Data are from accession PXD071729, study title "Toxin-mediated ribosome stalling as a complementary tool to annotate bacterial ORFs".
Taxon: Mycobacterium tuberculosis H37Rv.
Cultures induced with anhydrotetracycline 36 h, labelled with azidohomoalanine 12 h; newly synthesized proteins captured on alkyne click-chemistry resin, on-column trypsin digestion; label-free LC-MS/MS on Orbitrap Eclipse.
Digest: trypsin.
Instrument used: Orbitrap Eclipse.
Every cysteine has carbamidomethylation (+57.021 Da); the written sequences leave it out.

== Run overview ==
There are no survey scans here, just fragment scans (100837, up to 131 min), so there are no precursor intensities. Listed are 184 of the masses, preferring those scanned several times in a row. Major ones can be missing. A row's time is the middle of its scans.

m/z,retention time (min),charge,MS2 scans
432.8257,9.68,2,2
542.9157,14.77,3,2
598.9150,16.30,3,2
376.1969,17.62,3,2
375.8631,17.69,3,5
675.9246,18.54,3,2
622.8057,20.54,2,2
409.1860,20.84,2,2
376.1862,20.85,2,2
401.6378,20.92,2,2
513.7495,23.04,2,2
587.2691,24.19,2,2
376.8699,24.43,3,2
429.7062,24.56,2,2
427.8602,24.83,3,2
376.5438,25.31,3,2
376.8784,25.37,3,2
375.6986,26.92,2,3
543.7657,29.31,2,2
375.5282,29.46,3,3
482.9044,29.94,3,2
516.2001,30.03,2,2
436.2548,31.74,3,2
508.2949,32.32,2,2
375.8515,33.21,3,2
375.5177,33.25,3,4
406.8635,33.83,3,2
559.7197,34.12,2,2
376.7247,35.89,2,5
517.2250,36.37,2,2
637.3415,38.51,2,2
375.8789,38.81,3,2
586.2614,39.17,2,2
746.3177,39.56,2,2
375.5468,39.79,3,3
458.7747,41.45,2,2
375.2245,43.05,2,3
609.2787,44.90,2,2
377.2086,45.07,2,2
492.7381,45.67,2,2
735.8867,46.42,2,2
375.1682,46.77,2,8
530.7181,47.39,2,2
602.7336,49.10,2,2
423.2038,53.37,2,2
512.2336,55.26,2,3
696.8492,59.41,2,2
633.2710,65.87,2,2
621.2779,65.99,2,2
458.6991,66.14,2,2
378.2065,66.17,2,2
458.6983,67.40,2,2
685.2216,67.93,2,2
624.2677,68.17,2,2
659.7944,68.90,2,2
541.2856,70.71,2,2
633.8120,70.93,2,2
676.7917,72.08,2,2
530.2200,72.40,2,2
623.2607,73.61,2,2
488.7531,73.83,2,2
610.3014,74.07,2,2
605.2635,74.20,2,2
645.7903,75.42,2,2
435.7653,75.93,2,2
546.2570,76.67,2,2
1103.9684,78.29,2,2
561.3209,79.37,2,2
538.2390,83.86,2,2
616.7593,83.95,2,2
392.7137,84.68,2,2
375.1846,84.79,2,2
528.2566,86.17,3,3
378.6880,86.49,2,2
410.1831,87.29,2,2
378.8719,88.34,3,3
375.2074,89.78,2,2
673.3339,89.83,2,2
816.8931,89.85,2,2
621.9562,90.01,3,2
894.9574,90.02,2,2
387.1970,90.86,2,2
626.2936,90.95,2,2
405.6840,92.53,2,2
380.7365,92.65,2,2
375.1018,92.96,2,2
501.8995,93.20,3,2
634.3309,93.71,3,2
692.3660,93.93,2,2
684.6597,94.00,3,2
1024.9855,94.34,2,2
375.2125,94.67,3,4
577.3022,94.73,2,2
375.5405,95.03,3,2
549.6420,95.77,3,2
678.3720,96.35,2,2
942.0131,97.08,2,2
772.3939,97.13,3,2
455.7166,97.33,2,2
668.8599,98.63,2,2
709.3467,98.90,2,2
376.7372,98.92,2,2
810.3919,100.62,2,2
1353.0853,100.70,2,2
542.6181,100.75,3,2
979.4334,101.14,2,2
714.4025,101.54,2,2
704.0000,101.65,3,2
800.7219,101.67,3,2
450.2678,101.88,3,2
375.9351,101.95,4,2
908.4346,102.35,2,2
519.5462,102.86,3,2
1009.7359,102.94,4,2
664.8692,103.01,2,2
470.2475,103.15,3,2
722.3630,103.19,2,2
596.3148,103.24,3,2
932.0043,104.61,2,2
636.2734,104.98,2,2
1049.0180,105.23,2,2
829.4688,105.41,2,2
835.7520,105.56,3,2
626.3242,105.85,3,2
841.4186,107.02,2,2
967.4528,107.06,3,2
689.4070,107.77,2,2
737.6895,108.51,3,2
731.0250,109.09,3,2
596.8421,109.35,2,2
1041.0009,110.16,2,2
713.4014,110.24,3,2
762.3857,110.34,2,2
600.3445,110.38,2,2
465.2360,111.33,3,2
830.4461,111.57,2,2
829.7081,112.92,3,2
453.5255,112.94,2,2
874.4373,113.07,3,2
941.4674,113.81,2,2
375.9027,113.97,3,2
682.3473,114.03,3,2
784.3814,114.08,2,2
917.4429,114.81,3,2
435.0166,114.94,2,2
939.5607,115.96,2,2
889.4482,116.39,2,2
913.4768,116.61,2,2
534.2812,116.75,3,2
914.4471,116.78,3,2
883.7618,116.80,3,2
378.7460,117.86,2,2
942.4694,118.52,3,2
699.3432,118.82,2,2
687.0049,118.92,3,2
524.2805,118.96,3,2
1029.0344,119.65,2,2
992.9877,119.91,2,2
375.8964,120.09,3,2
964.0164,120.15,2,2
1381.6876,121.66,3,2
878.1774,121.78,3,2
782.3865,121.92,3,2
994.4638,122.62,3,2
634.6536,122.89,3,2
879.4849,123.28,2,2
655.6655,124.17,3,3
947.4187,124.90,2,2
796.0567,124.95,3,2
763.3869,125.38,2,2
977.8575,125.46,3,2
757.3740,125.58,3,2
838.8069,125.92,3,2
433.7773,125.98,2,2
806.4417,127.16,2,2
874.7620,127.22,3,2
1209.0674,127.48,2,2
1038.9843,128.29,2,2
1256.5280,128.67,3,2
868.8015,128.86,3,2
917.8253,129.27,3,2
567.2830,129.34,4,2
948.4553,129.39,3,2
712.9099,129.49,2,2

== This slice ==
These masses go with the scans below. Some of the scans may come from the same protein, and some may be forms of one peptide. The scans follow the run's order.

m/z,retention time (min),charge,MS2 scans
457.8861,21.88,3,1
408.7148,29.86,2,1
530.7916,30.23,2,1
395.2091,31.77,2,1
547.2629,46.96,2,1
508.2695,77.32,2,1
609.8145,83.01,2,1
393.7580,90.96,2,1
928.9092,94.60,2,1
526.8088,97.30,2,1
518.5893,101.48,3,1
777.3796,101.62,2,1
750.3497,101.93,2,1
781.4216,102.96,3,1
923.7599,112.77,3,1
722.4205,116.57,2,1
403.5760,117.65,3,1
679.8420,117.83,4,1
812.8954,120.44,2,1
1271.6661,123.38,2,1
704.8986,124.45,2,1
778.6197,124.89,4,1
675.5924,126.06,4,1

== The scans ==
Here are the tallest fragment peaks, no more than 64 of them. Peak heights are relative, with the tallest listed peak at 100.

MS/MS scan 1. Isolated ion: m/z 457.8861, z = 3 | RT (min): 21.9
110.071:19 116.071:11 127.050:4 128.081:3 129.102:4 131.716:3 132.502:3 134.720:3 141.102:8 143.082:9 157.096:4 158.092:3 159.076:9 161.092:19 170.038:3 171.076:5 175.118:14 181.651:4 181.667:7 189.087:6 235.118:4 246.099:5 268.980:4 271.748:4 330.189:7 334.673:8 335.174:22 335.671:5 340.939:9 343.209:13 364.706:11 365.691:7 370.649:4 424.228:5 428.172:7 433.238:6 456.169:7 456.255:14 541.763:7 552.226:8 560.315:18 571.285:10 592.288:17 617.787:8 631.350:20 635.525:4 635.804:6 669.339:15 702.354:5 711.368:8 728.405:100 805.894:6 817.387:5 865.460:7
Peptide call: TSTGCHPAGGATVR (firm)
Source protein: Deoxyribose-phosphate aldolase (deoC, P9WP03)
Fragment ions: imm. H (110.071); y1-NH3 (158.092); int(TG) (159.076); a2 (161.092); b2-H2O (171.076); y1 (175.118); b2 (189.087); int(HP) (235.118); y8 2+ (364.706); y9-H2O 2+ (424.228); y9 2+ (433.238); int(TGCH) (456.169); y11 2+ (541.763); y6 (560.315); y12 2+ (592.288); y7 (631.350); y13 2+ (635.804); y8-NH3 (711.368); y8 (728.405); y9 (865.460)

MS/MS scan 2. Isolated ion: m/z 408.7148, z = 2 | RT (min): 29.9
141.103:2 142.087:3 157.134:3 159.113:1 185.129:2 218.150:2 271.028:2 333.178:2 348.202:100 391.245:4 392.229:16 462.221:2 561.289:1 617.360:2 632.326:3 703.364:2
Peptide call: EAAADLAR (tentative)
Source protein: Putative cystathionine beta-lyase (Rv2294, P9WQ83), if the peptide is right
Fragment ions: none
Likely also present: LAAVEDAK, charge 2, m/z 408.73; its peaks: b2 (185.129); y2 (218.150); y3 (333.178); y4 (462.221); y5 (561.289); y6 (632.326); y7 (703.364)

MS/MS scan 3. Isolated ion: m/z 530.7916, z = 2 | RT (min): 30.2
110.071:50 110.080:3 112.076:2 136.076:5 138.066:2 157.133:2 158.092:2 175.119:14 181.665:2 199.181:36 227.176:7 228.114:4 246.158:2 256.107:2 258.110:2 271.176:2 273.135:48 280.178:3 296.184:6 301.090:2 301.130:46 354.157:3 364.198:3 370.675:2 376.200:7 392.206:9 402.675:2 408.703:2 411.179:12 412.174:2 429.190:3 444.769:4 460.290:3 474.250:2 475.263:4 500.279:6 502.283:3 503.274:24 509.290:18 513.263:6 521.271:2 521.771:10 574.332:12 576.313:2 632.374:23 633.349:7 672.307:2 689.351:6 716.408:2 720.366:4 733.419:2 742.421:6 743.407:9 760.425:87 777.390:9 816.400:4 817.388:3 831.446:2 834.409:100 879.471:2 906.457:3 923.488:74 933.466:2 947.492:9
Peptide call: IIGGSGTSAAAR (firm)
Source protein: Isoniazid-induced protein IniC (iniC, P9WJ95)
Fragment ions: y1-NH3 (158.092); y1 (175.119); a2 (199.181); b2 (227.176); y2 (246.158); y10-H2O 2+ (408.703); y11 2+ (474.250); y5 (475.263); y6 (576.313); y8 (720.366); y9 (777.390); y10-H2O (816.400); y10-NH3 (817.388); y10 (834.409); y11 (947.492)
Likely also present: HYQTAATLR, charge 2, m/z 530.78; its peaks: b2 (301.130); b3 (429.190); y4 (460.290); y6 (632.374); b6 (672.307)

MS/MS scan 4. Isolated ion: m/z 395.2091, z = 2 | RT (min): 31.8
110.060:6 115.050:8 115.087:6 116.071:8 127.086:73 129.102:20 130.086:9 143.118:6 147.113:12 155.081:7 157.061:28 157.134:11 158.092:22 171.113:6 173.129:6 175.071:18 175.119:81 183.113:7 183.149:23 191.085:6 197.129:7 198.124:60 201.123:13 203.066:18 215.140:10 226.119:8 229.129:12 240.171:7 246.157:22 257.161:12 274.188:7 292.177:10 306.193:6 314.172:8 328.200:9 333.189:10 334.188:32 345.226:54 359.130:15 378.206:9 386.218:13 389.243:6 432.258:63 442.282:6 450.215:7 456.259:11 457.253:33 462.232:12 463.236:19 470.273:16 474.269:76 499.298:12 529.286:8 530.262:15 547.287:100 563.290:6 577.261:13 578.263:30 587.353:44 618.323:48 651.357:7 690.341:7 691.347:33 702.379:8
Peptide call: SDIEAVR (firm)
Source protein: Deoxyribose-phosphate aldolase (deoC, P9WP03)
Fragment ions: y1-NH3 (158.092); a2 (175.071); y1 (175.119); b2 (203.066); y2-NH3 (257.161); y2 (274.188); int(IEA) (314.172); y3-NH3 (328.200); y3 (345.226); y4-H2O (456.259); y4 (474.269); y5 (587.353); y6 (702.379)

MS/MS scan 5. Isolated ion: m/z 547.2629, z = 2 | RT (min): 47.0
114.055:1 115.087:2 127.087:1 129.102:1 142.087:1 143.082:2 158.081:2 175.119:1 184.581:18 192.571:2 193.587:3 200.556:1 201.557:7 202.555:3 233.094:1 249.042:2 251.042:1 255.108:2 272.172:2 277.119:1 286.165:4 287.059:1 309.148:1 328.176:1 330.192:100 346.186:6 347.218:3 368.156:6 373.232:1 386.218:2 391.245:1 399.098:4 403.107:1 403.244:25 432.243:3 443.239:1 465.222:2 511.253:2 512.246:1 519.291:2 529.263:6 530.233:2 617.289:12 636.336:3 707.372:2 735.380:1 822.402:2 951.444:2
Peptide call: AAEDAGADFVK (good)
Source protein: Deoxyribose-phosphate aldolase (deoC, P9WP03)
Fragment ions: a2 (115.087); y1-H2O (129.102); b2 (143.082); y6 (636.336); y7 (707.372); y8 (822.402); y9 (951.444)

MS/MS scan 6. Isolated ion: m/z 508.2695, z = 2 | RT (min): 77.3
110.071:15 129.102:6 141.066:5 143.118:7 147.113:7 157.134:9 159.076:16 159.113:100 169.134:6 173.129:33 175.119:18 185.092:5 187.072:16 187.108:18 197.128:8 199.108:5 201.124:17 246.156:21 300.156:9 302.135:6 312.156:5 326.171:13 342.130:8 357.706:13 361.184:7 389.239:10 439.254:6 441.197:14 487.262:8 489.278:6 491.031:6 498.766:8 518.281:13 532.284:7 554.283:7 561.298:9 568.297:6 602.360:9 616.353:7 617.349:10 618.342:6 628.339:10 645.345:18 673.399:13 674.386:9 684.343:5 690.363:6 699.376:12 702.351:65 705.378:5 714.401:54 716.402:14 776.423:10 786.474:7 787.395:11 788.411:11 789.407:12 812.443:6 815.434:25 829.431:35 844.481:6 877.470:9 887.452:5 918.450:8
Peptide call: SVDPVELEK (firm)
Source protein: Putative acyl-[acyl-carrier-protein] desaturase DesA1 (desA1, P9WNZ7)
Fragment ions: y1-H2O (129.102); y1 (147.113); a2 (159.113); b2 (187.108); b3 (302.135); int(VDP) (312.156); int(PVE) (326.171); y6 2+ (357.706); y3 (389.239); int(PVEL) (439.254); int(DPVE) (441.197); y4 (518.281); int(PVELE) (568.297); y5 (617.349); y6 (714.401); y7 (829.431)

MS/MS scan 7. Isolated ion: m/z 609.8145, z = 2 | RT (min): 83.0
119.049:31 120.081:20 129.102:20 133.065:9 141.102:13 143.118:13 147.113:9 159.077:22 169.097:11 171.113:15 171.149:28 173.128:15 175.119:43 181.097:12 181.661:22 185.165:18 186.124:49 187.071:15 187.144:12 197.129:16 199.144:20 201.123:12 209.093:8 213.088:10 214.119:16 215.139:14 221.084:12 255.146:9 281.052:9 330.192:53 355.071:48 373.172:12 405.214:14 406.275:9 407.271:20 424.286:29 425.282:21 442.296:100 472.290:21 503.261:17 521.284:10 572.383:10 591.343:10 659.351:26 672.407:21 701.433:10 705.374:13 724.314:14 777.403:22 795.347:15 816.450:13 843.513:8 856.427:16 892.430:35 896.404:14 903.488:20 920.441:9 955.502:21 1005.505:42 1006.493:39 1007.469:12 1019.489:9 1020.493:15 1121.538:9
Peptide call: NVIDQQFAQR (firm)
Source protein: Isoniazid-induced protein IniC (iniC, P9WJ95)
Fragment ions: imm. F (120.081); y1 (175.119); a2 (186.124); b2 (214.119); y8 2+ (503.261); y4 (521.284); y6 (777.403); y7 (892.430); y8 (1005.505)

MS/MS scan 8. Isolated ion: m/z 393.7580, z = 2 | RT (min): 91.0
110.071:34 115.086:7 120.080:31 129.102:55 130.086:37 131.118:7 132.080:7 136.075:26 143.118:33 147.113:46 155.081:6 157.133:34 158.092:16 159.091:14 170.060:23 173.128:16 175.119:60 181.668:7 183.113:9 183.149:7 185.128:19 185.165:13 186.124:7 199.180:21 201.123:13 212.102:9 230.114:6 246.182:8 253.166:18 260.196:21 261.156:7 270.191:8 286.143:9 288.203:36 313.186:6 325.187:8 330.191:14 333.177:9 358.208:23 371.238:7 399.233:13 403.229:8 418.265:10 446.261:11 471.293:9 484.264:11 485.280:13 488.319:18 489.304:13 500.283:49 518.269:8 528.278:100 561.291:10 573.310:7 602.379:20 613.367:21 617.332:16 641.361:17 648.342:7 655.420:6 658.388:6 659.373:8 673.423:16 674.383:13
Peptide call: IALAGTLK (firm)
Source protein: Isoniazid-induced protein IniC (iniC, P9WJ95)
Fragment ions: y1-H2O (129.102); y1-NH3 (130.086); y1 (147.113); a2 (157.133); b2 (185.128); y4-NH3 2+ (201.123); int(AGT-H2O) (212.102); int(AGT) (230.114); y2 (260.196); int(ALAG) (313.186); y4 (418.265); y5-H2O (471.293); y5 (489.304); y7 (673.423)

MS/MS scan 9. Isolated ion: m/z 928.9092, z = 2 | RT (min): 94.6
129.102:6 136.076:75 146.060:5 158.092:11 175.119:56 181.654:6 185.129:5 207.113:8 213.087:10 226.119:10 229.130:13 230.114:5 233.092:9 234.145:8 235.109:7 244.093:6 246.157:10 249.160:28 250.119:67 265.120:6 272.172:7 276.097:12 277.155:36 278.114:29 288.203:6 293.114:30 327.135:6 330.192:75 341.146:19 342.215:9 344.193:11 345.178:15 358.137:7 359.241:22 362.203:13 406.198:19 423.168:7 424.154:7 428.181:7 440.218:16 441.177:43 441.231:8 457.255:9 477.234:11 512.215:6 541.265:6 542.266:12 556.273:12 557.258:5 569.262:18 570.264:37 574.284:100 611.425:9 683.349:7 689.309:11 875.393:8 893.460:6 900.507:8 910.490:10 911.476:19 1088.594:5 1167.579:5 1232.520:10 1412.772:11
Peptide call: NYYALGGQDWDPDQSK (firm)
Source protein: Putative acyl-[acyl-carrier-protein] desaturase DesA1 (desA1, P9WNZ7)
Fragment ions: y1-H2O (129.102); imm. Y (136.076); int(AL) (185.129); int(YA-CO) (207.113); int(DP) (213.087); y2 (234.145); int(YA) (235.109); int(QD) (244.093); a2 (250.119); b2 (278.114); int(YY) (327.135); int(PDQ) (341.146); y3-H2O (344.193); y3-NH3 (345.178); int(GGQD) (358.137); y3 (362.203); b3-H2O (423.168); b3-NH3 (424.154); int(PDQS) (428.181); b3 (441.177); y4 (477.234); b4 (512.215); y5-H2O (556.273); y5-NH3 (557.258); y5 (574.284); y6 (689.309); y7 (875.393); y11 (1232.520)

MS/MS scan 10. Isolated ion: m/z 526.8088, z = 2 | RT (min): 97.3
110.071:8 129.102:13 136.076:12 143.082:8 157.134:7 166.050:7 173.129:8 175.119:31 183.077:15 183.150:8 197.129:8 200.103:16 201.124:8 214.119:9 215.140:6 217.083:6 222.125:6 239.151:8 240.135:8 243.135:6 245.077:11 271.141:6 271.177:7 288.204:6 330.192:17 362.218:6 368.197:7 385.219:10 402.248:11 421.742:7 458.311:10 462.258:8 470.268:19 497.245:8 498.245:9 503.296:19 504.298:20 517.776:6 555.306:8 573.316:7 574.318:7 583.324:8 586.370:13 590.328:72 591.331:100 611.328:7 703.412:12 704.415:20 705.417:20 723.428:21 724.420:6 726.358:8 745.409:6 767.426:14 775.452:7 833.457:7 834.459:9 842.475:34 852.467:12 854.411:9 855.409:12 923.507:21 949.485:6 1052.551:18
Peptide call: LPPTVADALR (good)
Source protein: Putative cystathionine beta-lyase (Rv2294, P9WQ83)
Fragment ions: y1 (175.119); a2 (183.150); y2-NH3 (271.177); y2 (288.204); y8 2+ (421.742); y9 2+ (470.268); y8 (842.475)
Likely also present: AQAAALEAEHQAIVR, charge 3, m/z 526.62; its peaks: b2 (200.103); b3 (271.141); y4 (458.311); y5 (586.370); y6 (723.428); y7 (852.467); y8 (923.507); y9 (1052.551)

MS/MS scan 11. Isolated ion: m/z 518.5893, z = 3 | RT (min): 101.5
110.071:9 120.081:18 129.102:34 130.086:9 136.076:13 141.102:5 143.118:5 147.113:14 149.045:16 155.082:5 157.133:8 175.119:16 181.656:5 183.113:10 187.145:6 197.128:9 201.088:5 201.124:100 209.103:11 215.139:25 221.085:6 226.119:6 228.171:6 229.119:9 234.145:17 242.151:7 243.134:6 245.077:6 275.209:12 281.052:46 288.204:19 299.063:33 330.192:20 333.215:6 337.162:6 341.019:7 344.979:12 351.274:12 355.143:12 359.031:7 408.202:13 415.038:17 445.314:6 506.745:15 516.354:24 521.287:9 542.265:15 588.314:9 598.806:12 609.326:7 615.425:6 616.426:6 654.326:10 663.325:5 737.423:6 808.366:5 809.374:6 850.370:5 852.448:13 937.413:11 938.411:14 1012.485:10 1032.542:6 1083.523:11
Peptide call: DLELACDKFEVSK (firm)
Source protein: Putative acyl-[acyl-carrier-protein] desaturase DesA1 (desA1, P9WNZ7)
Fragment ions: imm. F (120.081); y1-H2O (129.102); y1-NH3 (130.086); y1 (147.113); a2 (201.124); b2 (229.119); y2 (234.145); y3 (333.215); y8 2+ (506.745); y9 2+ (542.265); y10 2+ (598.806); y5 (609.326); y11-H2O 2+ (654.326); y11 2+ (663.325); y6 (737.423); y7 (852.448); y8 (1012.485); y9 (1083.523)
Likely also present: AHGAALGDDEVAAVKK, charge 3, m/z 517.94; its peaks: b2 (209.103); y2 (275.209); b4 (337.162); b5 (408.202); y4 (445.314); y5 (516.354); b6 (521.287); y6 (615.425); b9 (808.366)

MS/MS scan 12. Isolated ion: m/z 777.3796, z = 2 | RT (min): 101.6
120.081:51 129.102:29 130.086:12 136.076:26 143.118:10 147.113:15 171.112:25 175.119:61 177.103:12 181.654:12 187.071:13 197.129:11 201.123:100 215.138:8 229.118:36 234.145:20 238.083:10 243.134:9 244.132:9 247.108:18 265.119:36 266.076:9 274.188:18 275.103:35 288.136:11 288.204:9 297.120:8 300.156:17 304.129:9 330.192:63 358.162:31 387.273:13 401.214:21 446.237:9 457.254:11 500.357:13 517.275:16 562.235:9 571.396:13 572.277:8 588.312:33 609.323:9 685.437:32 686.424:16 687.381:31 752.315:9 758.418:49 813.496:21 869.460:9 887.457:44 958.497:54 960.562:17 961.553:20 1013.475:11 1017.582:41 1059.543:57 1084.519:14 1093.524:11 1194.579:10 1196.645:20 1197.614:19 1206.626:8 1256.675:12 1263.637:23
The same neutral mass as scan 11, in a different charge state and at about the same time. Shared peaks include scan 11's b2, y1, y2 and y5.
Peptide call: DLELACDKFEVSK (good)
Source protein: Putative acyl-[acyl-carrier-protein] desaturase DesA1 (desA1, P9WNZ7)
Fragment ions: imm. F (120.081); y1-H2O (129.102); y1-NH3 (130.086); y1 (147.113); a2 (201.123); b2 (229.118); y2 (234.145); b3 (358.162); y5 (609.323)
Likely also present: EYGFTAEAVAAAAER, charge 2, m/z 778.37; its peaks: y1 (175.119); y4 (446.237); y5 (517.275); y6 (588.312); y7 (687.381); y8 (758.418); y9 (887.457); y10 (958.497); y11 (1059.543); y13 (1263.637)

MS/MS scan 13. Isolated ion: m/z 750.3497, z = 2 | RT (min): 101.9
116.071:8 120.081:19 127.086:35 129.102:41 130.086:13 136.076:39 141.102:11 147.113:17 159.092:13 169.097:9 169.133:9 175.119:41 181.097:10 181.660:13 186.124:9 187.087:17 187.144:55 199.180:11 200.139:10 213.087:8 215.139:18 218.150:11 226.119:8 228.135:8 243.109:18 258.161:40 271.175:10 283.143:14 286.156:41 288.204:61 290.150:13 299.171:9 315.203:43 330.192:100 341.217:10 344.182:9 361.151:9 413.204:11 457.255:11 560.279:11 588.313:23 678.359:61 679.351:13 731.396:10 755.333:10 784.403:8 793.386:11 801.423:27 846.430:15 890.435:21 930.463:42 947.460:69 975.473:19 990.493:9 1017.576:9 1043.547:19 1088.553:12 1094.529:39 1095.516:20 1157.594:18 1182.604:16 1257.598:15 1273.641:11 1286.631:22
Peptide call: GGQYFGPDGFGEIR (firm)
Source protein: Probable oxidoreductase (Rv0068, O53613)
Fragment ions: imm. F (120.081); imm. Y (136.076); y1 (175.119); b3 (243.109); y2-NH3 (271.175); y2 (288.204); y6 (678.359); y7 (793.386); y8 (890.435); y9 (947.460); y10 (1094.529); y11 (1257.598)
Likely also present: TLENLENVANDIR, charge 2, m/z 750.89; its peaks: b2 (215.139); b3 (344.182); y5 (588.313); y7 (801.423); y8 (930.463); y9 (1043.547); y10 (1157.594); y11 (1286.631)

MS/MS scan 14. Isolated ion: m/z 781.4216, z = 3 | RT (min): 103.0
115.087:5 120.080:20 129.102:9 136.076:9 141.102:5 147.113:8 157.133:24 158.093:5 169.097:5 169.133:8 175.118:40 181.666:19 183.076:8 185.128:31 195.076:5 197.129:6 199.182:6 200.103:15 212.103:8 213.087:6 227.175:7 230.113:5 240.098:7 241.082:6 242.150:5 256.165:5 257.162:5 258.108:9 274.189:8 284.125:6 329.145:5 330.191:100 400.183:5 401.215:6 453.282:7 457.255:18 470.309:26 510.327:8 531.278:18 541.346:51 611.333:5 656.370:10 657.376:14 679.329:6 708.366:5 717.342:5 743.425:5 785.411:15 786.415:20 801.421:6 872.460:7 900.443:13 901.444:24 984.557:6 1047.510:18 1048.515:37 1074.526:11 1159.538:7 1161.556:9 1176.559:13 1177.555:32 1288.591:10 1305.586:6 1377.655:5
Peptide call: not identified

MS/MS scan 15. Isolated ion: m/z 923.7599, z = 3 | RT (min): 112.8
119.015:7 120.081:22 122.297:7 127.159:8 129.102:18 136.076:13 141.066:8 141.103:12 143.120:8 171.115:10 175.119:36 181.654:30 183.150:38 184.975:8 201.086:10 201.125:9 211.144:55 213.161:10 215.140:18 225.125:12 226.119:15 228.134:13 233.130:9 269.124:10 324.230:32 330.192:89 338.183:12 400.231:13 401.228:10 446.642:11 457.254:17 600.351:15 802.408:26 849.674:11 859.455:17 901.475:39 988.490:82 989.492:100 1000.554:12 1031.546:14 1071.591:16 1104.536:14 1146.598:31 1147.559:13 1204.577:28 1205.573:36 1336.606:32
Peptide call: ELGFDDAASDEM[Oxidation]TEGLAVVSDLSGPAR isolated at M+1 (good)
Source protein: Putative cystathionine beta-lyase (Rv2294, P9WQ83)
Fragment ions: imm. F (120.081); y1 (175.119); a2 (215.140); b2-H2O (225.125); y4 (400.231); y6 (600.351); y8 (802.408); y9 (901.475); y10 (1000.554); y11 (1071.591)

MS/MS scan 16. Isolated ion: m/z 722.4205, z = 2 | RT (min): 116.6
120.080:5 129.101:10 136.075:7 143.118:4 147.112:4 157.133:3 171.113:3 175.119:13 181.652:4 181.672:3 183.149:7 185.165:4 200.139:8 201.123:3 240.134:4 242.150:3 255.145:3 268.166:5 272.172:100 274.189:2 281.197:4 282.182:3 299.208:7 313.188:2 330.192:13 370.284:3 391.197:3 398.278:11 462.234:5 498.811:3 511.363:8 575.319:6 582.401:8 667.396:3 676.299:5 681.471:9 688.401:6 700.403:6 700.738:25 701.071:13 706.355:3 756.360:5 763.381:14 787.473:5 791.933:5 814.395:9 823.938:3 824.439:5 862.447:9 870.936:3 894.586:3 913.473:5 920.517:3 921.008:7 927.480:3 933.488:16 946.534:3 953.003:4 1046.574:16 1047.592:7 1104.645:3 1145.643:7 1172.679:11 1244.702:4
Peptide call: KAVVIAVGGVYDPR (firm)
Source protein: Putative acyl-[acyl-carrier-protein] desaturase DesA1 (desA1, P9WNZ7)
Fragment ions: imm. Y (136.075); int(AV-CO) (143.118); int(AV) (171.113); y1 (175.119); b2 (200.139); y2-NH3 (255.145); y2 (272.172); b3-H2O (281.197); b3-NH3 (282.182); b3 (299.208); int(VGGV) (313.188); a4 (370.284); b4 (398.278); b5 (511.363); b6 (582.401); b7 (681.471); y6 (706.355); y7 (763.381); y8 (862.447); b10 (894.586); y9 (933.488); y10 (1046.574); y11 (1145.643); b12 (1172.679); y12 (1244.702)
Likely also present: LTAAMASQISDGASAVLLASER, charge 3, m/z 721.38; its peaks: y3 (391.197); y4 (462.234); y5 (575.319); y6 (688.401); y7 (787.473)

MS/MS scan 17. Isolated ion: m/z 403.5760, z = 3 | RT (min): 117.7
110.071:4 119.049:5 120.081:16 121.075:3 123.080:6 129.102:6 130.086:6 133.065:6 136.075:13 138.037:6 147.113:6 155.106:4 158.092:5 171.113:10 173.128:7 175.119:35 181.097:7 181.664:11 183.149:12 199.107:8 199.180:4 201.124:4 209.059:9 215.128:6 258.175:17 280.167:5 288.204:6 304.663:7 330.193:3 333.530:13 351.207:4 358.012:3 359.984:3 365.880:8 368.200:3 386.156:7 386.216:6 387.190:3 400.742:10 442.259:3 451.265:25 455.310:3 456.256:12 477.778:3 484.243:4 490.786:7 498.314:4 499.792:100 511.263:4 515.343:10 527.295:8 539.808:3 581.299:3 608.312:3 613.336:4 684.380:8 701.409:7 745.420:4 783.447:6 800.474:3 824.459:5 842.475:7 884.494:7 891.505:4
Peptide call: LPPTVADALRR (firm)
Source protein: Putative cystathionine beta-lyase (Rv2294, P9WQ83)
Fragment ions: y1-NH3 (158.092); int(VA) (171.113); int(TV-CO) (173.128); y1 (175.119); int(PT-H2O) (181.097); a2 (183.149); int(PT) (199.107); int(TV) (201.124); y4 2+ (258.175); y9 3+ (333.530); y6 2+ (351.207); y10 3+ (365.880); int(TVAD) (387.190); y7 2+ (400.742); y8-H2O 2+ (442.259); y8 2+ (451.265); int(DALR) (456.256); int(PTVAD) (484.243); y9-H2O 2+ (490.786); y4-NH3 (498.314); y9 2+ (499.792); y4 (515.343); y10-NH3 2+ (539.808); y6-NH3 (684.380); y6 (701.409); y7-NH3 (783.447); y7 (800.474); y8-NH3 (884.494)

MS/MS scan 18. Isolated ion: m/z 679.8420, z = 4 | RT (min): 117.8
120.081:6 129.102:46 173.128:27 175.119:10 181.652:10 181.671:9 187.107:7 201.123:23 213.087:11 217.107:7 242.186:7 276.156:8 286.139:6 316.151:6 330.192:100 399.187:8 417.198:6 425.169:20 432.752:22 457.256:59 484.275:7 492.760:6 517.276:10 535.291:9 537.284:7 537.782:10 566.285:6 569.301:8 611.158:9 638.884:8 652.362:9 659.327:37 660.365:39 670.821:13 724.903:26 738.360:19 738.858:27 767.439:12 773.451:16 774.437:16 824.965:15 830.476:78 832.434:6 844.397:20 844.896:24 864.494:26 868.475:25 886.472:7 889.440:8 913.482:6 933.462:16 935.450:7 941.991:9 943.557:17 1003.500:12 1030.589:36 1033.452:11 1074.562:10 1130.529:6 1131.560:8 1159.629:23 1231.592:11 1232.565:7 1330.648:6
Peptide call: LSDVAQVAM[Oxidation]VQNLVTEDNLPSYHR isolated at M+1 (fair)
Source protein: Putative acyl-[acyl-carrier-protein] desaturase DesA1 (desA1, P9WNZ7), if the peptide is right
Fragment ions: a2 (173.128); y1 (175.119); b2 (201.123); b3 (316.151); y5 (659.327); y9 (1130.529); y11 (1330.648)

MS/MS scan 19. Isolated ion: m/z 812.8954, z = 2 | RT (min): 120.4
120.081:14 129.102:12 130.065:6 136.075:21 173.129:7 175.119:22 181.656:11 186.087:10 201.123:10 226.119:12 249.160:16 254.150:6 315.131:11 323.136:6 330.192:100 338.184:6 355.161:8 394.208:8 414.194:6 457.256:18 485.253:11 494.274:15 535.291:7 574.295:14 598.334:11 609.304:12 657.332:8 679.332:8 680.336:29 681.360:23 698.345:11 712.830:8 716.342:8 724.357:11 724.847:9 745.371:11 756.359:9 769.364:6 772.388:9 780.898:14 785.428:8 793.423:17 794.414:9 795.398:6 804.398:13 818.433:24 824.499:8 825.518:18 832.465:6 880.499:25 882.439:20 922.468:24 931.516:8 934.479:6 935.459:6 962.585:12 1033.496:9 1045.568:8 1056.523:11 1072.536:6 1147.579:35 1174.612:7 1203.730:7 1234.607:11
Peptide call: ISADENLHM[Oxidation]IFYR (firm)
Source protein: Putative acyl-[acyl-carrier-protein] desaturase DesA1 (desA1, P9WNZ7)
Fragment ions: imm. F (120.081); imm. Y (136.075); a2 (173.129); y1 (175.119); b2 (201.123); b3-H2O (254.150); y2 (338.184); y3 (485.253); y4 (598.334); y11 2+ (712.830); y12-CH4SO 2+ (724.357); y5 (745.371); y12 2+ (756.359); parent-CH4SO 2+ (780.898); y6-CH4SO (818.433); y6 (882.439); y7-CH4SO (931.516)
Likely also present: ANEVGVDEFAGLSPQELADYVGR, charge 3, m/z 812.73; its peaks: b2 (186.087); b3 (315.131); y4 (494.274); y5 (609.304); y6 (680.336); y7 (793.423); y8 (922.468); y10 (1147.579); y11 (1234.607)

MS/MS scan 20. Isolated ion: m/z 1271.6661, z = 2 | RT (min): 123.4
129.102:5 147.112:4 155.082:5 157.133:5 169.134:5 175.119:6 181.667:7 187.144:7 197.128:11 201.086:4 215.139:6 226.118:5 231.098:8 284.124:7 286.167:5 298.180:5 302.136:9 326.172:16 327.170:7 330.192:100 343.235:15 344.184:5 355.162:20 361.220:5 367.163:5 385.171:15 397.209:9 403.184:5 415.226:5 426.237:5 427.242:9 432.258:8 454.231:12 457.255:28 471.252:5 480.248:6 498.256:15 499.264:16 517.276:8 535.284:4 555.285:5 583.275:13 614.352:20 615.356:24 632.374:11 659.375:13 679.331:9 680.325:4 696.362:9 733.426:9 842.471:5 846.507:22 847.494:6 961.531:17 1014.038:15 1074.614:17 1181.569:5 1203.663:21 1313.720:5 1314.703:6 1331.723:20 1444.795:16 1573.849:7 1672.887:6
Peptide call: ITEATPGAEVELQELDLTSLASVR (firm)
Source protein: Probable oxidoreductase (Rv0068, O53613)
Fragment ions: int(PG) (155.082); y1 (175.119); a2 (187.144); b2-H2O (197.128); int(EA) (201.086); b2 (215.139); int(PGA) (226.118); int(TE) (231.098); int(TEA-H2O) (284.124); int(TEA) (302.136); b3-H2O (326.172); b3 (344.184); int(PGAE) (355.162); y3 (361.220); b4-H2O (397.209); int(TEAT) (403.184); y4 (432.258); int(PGAEV) (454.231); b5-H2O (498.256); int(PGAEVE) (583.275); y6-NH3 (615.356); y6 (632.374); y7 (733.426); y8 (846.507); y9 (961.531); y19 2+ (1014.038); y10 (1074.614); y11 (1203.663); y12-H2O (1313.720); y12-NH3 (1314.703); y12 (1331.723); y13 (1444.795); y14 (1573.849)

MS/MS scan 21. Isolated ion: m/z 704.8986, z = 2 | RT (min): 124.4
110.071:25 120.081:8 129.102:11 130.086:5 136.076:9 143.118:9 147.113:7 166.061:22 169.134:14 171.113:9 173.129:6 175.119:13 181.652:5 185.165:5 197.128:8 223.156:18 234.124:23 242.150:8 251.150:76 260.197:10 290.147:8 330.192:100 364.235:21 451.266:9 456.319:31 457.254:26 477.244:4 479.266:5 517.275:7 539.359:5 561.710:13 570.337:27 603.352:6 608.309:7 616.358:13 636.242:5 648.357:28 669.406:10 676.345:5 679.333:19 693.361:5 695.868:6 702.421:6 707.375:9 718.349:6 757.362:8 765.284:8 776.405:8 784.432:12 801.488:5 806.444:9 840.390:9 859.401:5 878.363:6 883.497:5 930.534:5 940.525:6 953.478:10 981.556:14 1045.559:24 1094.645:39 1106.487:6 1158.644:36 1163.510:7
Peptide call: IHLDEVVM[Oxidation]PVLK (firm)
Source protein: Putative acyl-[acyl-carrier-protein] desaturase DesA1 (desA1, P9WNZ7)
Fragment ions: imm. H (110.071); y1-H2O (129.102); y1-NH3 (130.086); y1 (147.113); int(PV-CO) (169.134); int(PV) (197.128); a2 (223.156); b2 (251.150); y2 (260.197); b3 (364.235); a4 (451.266); y4 (456.319); y8-NH3 2+ (457.254); b8 2+ (477.244); b4 (479.266); y5-CH4SO (539.359); y5 (603.352); b5 (608.309); y11-CH4SO 2+ (616.358); y11 2+ (648.357); y6 (702.421); b6 (707.375); y7 (801.488); b7 (806.444); y8 (930.534); b8 (953.478); y9-CH4SO (981.556); y9 (1045.559); y10-CH4SO (1094.645); y10 (1158.644)

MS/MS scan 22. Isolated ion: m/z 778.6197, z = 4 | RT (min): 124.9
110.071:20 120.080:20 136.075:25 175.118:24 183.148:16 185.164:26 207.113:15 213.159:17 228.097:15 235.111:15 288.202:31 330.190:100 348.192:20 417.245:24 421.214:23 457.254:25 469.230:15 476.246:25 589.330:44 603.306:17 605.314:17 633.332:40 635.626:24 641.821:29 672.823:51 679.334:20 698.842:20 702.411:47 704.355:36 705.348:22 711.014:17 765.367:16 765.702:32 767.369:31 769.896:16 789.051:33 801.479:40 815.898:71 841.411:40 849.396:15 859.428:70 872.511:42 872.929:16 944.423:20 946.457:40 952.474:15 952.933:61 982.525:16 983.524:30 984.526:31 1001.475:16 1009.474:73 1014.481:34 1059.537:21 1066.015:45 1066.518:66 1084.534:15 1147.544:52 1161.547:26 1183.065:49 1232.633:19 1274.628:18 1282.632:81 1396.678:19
Peptide call: ASSGSSGNVAYLLCNPHNPTGSVHTADELR (firm)
Source protein: Putative cystathionine beta-lyase (Rv2294, P9WQ83)
Fragment ions: imm. H (110.071); imm. Y (136.075); y1 (175.118); b3-H2O (228.097); y2 (288.202); int(AYL) (348.192); y3 (417.245); y7 2+ (421.214); y5 (603.306); y17 3+ (635.626); y12 2+ (641.821); y13 2+ (698.842); y6 (704.355); y19 3+ (711.014); y20 3+ (765.367); y20 3+ iso1 (765.702); y14 2+ (767.369); y21 3+ (789.051); y15 2+ (815.898); y7 (841.411); y17-NH3 2+ (944.423); y17 2+ (952.933); y18 2+ (1009.474); y19 2+ (1066.015); y10-H2O (1066.518); y10 (1084.534); y20 2+ (1147.544); y21 2+ (1183.065); y12 (1282.632); y13 (1396.678)
Likely also present: ERNVVATDEFLLSPEPYPTR, charge 3, m/z 778.40; its peaks: y5 (633.332); y7 (859.428); y8 (946.457); b9 (1014.481); y9 (1059.537); b10 (1161.547); b11 (1274.628)

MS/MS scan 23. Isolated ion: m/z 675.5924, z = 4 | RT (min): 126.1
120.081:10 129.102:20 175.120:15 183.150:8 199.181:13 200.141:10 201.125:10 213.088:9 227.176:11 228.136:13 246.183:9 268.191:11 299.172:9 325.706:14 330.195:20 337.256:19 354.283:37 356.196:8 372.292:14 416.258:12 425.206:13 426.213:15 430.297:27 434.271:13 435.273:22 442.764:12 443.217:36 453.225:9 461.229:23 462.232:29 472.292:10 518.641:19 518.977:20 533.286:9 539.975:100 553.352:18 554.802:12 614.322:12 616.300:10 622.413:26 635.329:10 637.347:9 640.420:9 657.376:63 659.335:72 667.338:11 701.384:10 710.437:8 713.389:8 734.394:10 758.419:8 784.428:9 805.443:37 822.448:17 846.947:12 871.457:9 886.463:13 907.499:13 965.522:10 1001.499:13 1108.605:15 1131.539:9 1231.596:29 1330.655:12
Peptide call: LSDVAQVAMVQNLVTEDNLPSYHR (good)
Source protein: Putative acyl-[acyl-carrier-protein] desaturase DesA1 (desA1, P9WNZ7)
Fragment ions: y1 (175.120); b2 (201.125); b6 (614.322); y10 2+ (616.300); y5 (659.335); b7 (713.389); b8 (784.428); y7 (886.463); y8 (1001.499); y10 (1231.596); y11 (1330.655)

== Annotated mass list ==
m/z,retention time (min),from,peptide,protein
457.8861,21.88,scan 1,TSTGCHPAGGATVR,deoC
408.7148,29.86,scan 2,EAAADLAR (uncertain),"Rv2294, if the peptide is right"
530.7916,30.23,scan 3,IIGGSGTSAAAR,iniC
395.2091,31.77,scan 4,SDIEAVR,deoC
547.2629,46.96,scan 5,AAEDAGADFVK,deoC
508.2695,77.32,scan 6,SVDPVELEK,desA1
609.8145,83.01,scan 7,NVIDQQFAQR,iniC
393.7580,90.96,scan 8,IALAGTLK,iniC
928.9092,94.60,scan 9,NYYALGGQDWDPDQSK,desA1
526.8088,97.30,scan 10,LPPTVADALR,Rv2294
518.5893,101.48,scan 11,DLELACDKFEVSK,desA1
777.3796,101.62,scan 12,DLELACDKFEVSK,desA1
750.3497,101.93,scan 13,GGQYFGPDGFGEIR,Probable oxidoreductase (O53613)
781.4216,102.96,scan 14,unknown,-
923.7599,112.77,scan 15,ELGFDDAASDEM[Oxidation]TEGLAVVSDLSGPAR isolated at M+1,Rv2294
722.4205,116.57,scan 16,KAVVIAVGGVYDPR,desA1
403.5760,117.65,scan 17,LPPTVADALRR,Rv2294
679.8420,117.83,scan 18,LSDVAQVAM[Oxidation]VQNLVTEDNLPSYHR isolated at M+1 (uncertain),"desA1, if the peptide is right"
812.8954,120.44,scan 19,ISADENLHM[Oxidation]IFYR,desA1
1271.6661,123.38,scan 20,ITEATPGAEVELQELDLTSLASVR,Probable oxidoreductase (O53613)
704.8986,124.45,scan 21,IHLDEVVM[Oxidation]PVLK,desA1
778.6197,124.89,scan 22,ASSGSSGNVAYLLCNPHNPTGSVHTADELR,Rv2294
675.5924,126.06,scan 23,LSDVAQVAMVQNLVTEDNLPSYHR,desA1

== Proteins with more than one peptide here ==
- Scans 1, 4 and 5: 3 peptides of Deoxyribose-phosphate aldolase (deoC, P9WP03). These scans cover residues 111-117 and 149-173 of its 224 residues.
- Scans 3, 7 and 8: 3 peptides of Isoniazid-induced protein IniC (iniC, P9WJ95). These scans cover residues 47-54, 347-356 and 425-436 of its 493 residues.
- Scans 6, 9, 11, 12, 16, 19, 21 and 23: 7 peptides of Putative acyl-[acyl-carrier-protein] desaturase DesA1 (desA1, P9WNZ7). These scans cover residues 45-84, 123-131, 193-205, 243-268 and 295-307 of its 338 residues. Scan 18 may belong here too.
- Scans 10, 15, 17 and 22: 4 peptides of Putative cystathionine beta-lyase (Rv2294, P9WQ83). These scans cover residues 42-52, 159-188 and 331-357 of its 407 residues. Scan 2 may belong here too.
- Scans 13 and 20: 2 peptides of Probable oxidoreductase (Rv0068, O53613). These scans cover residues 58-81 and 254-267 of its 303 residues.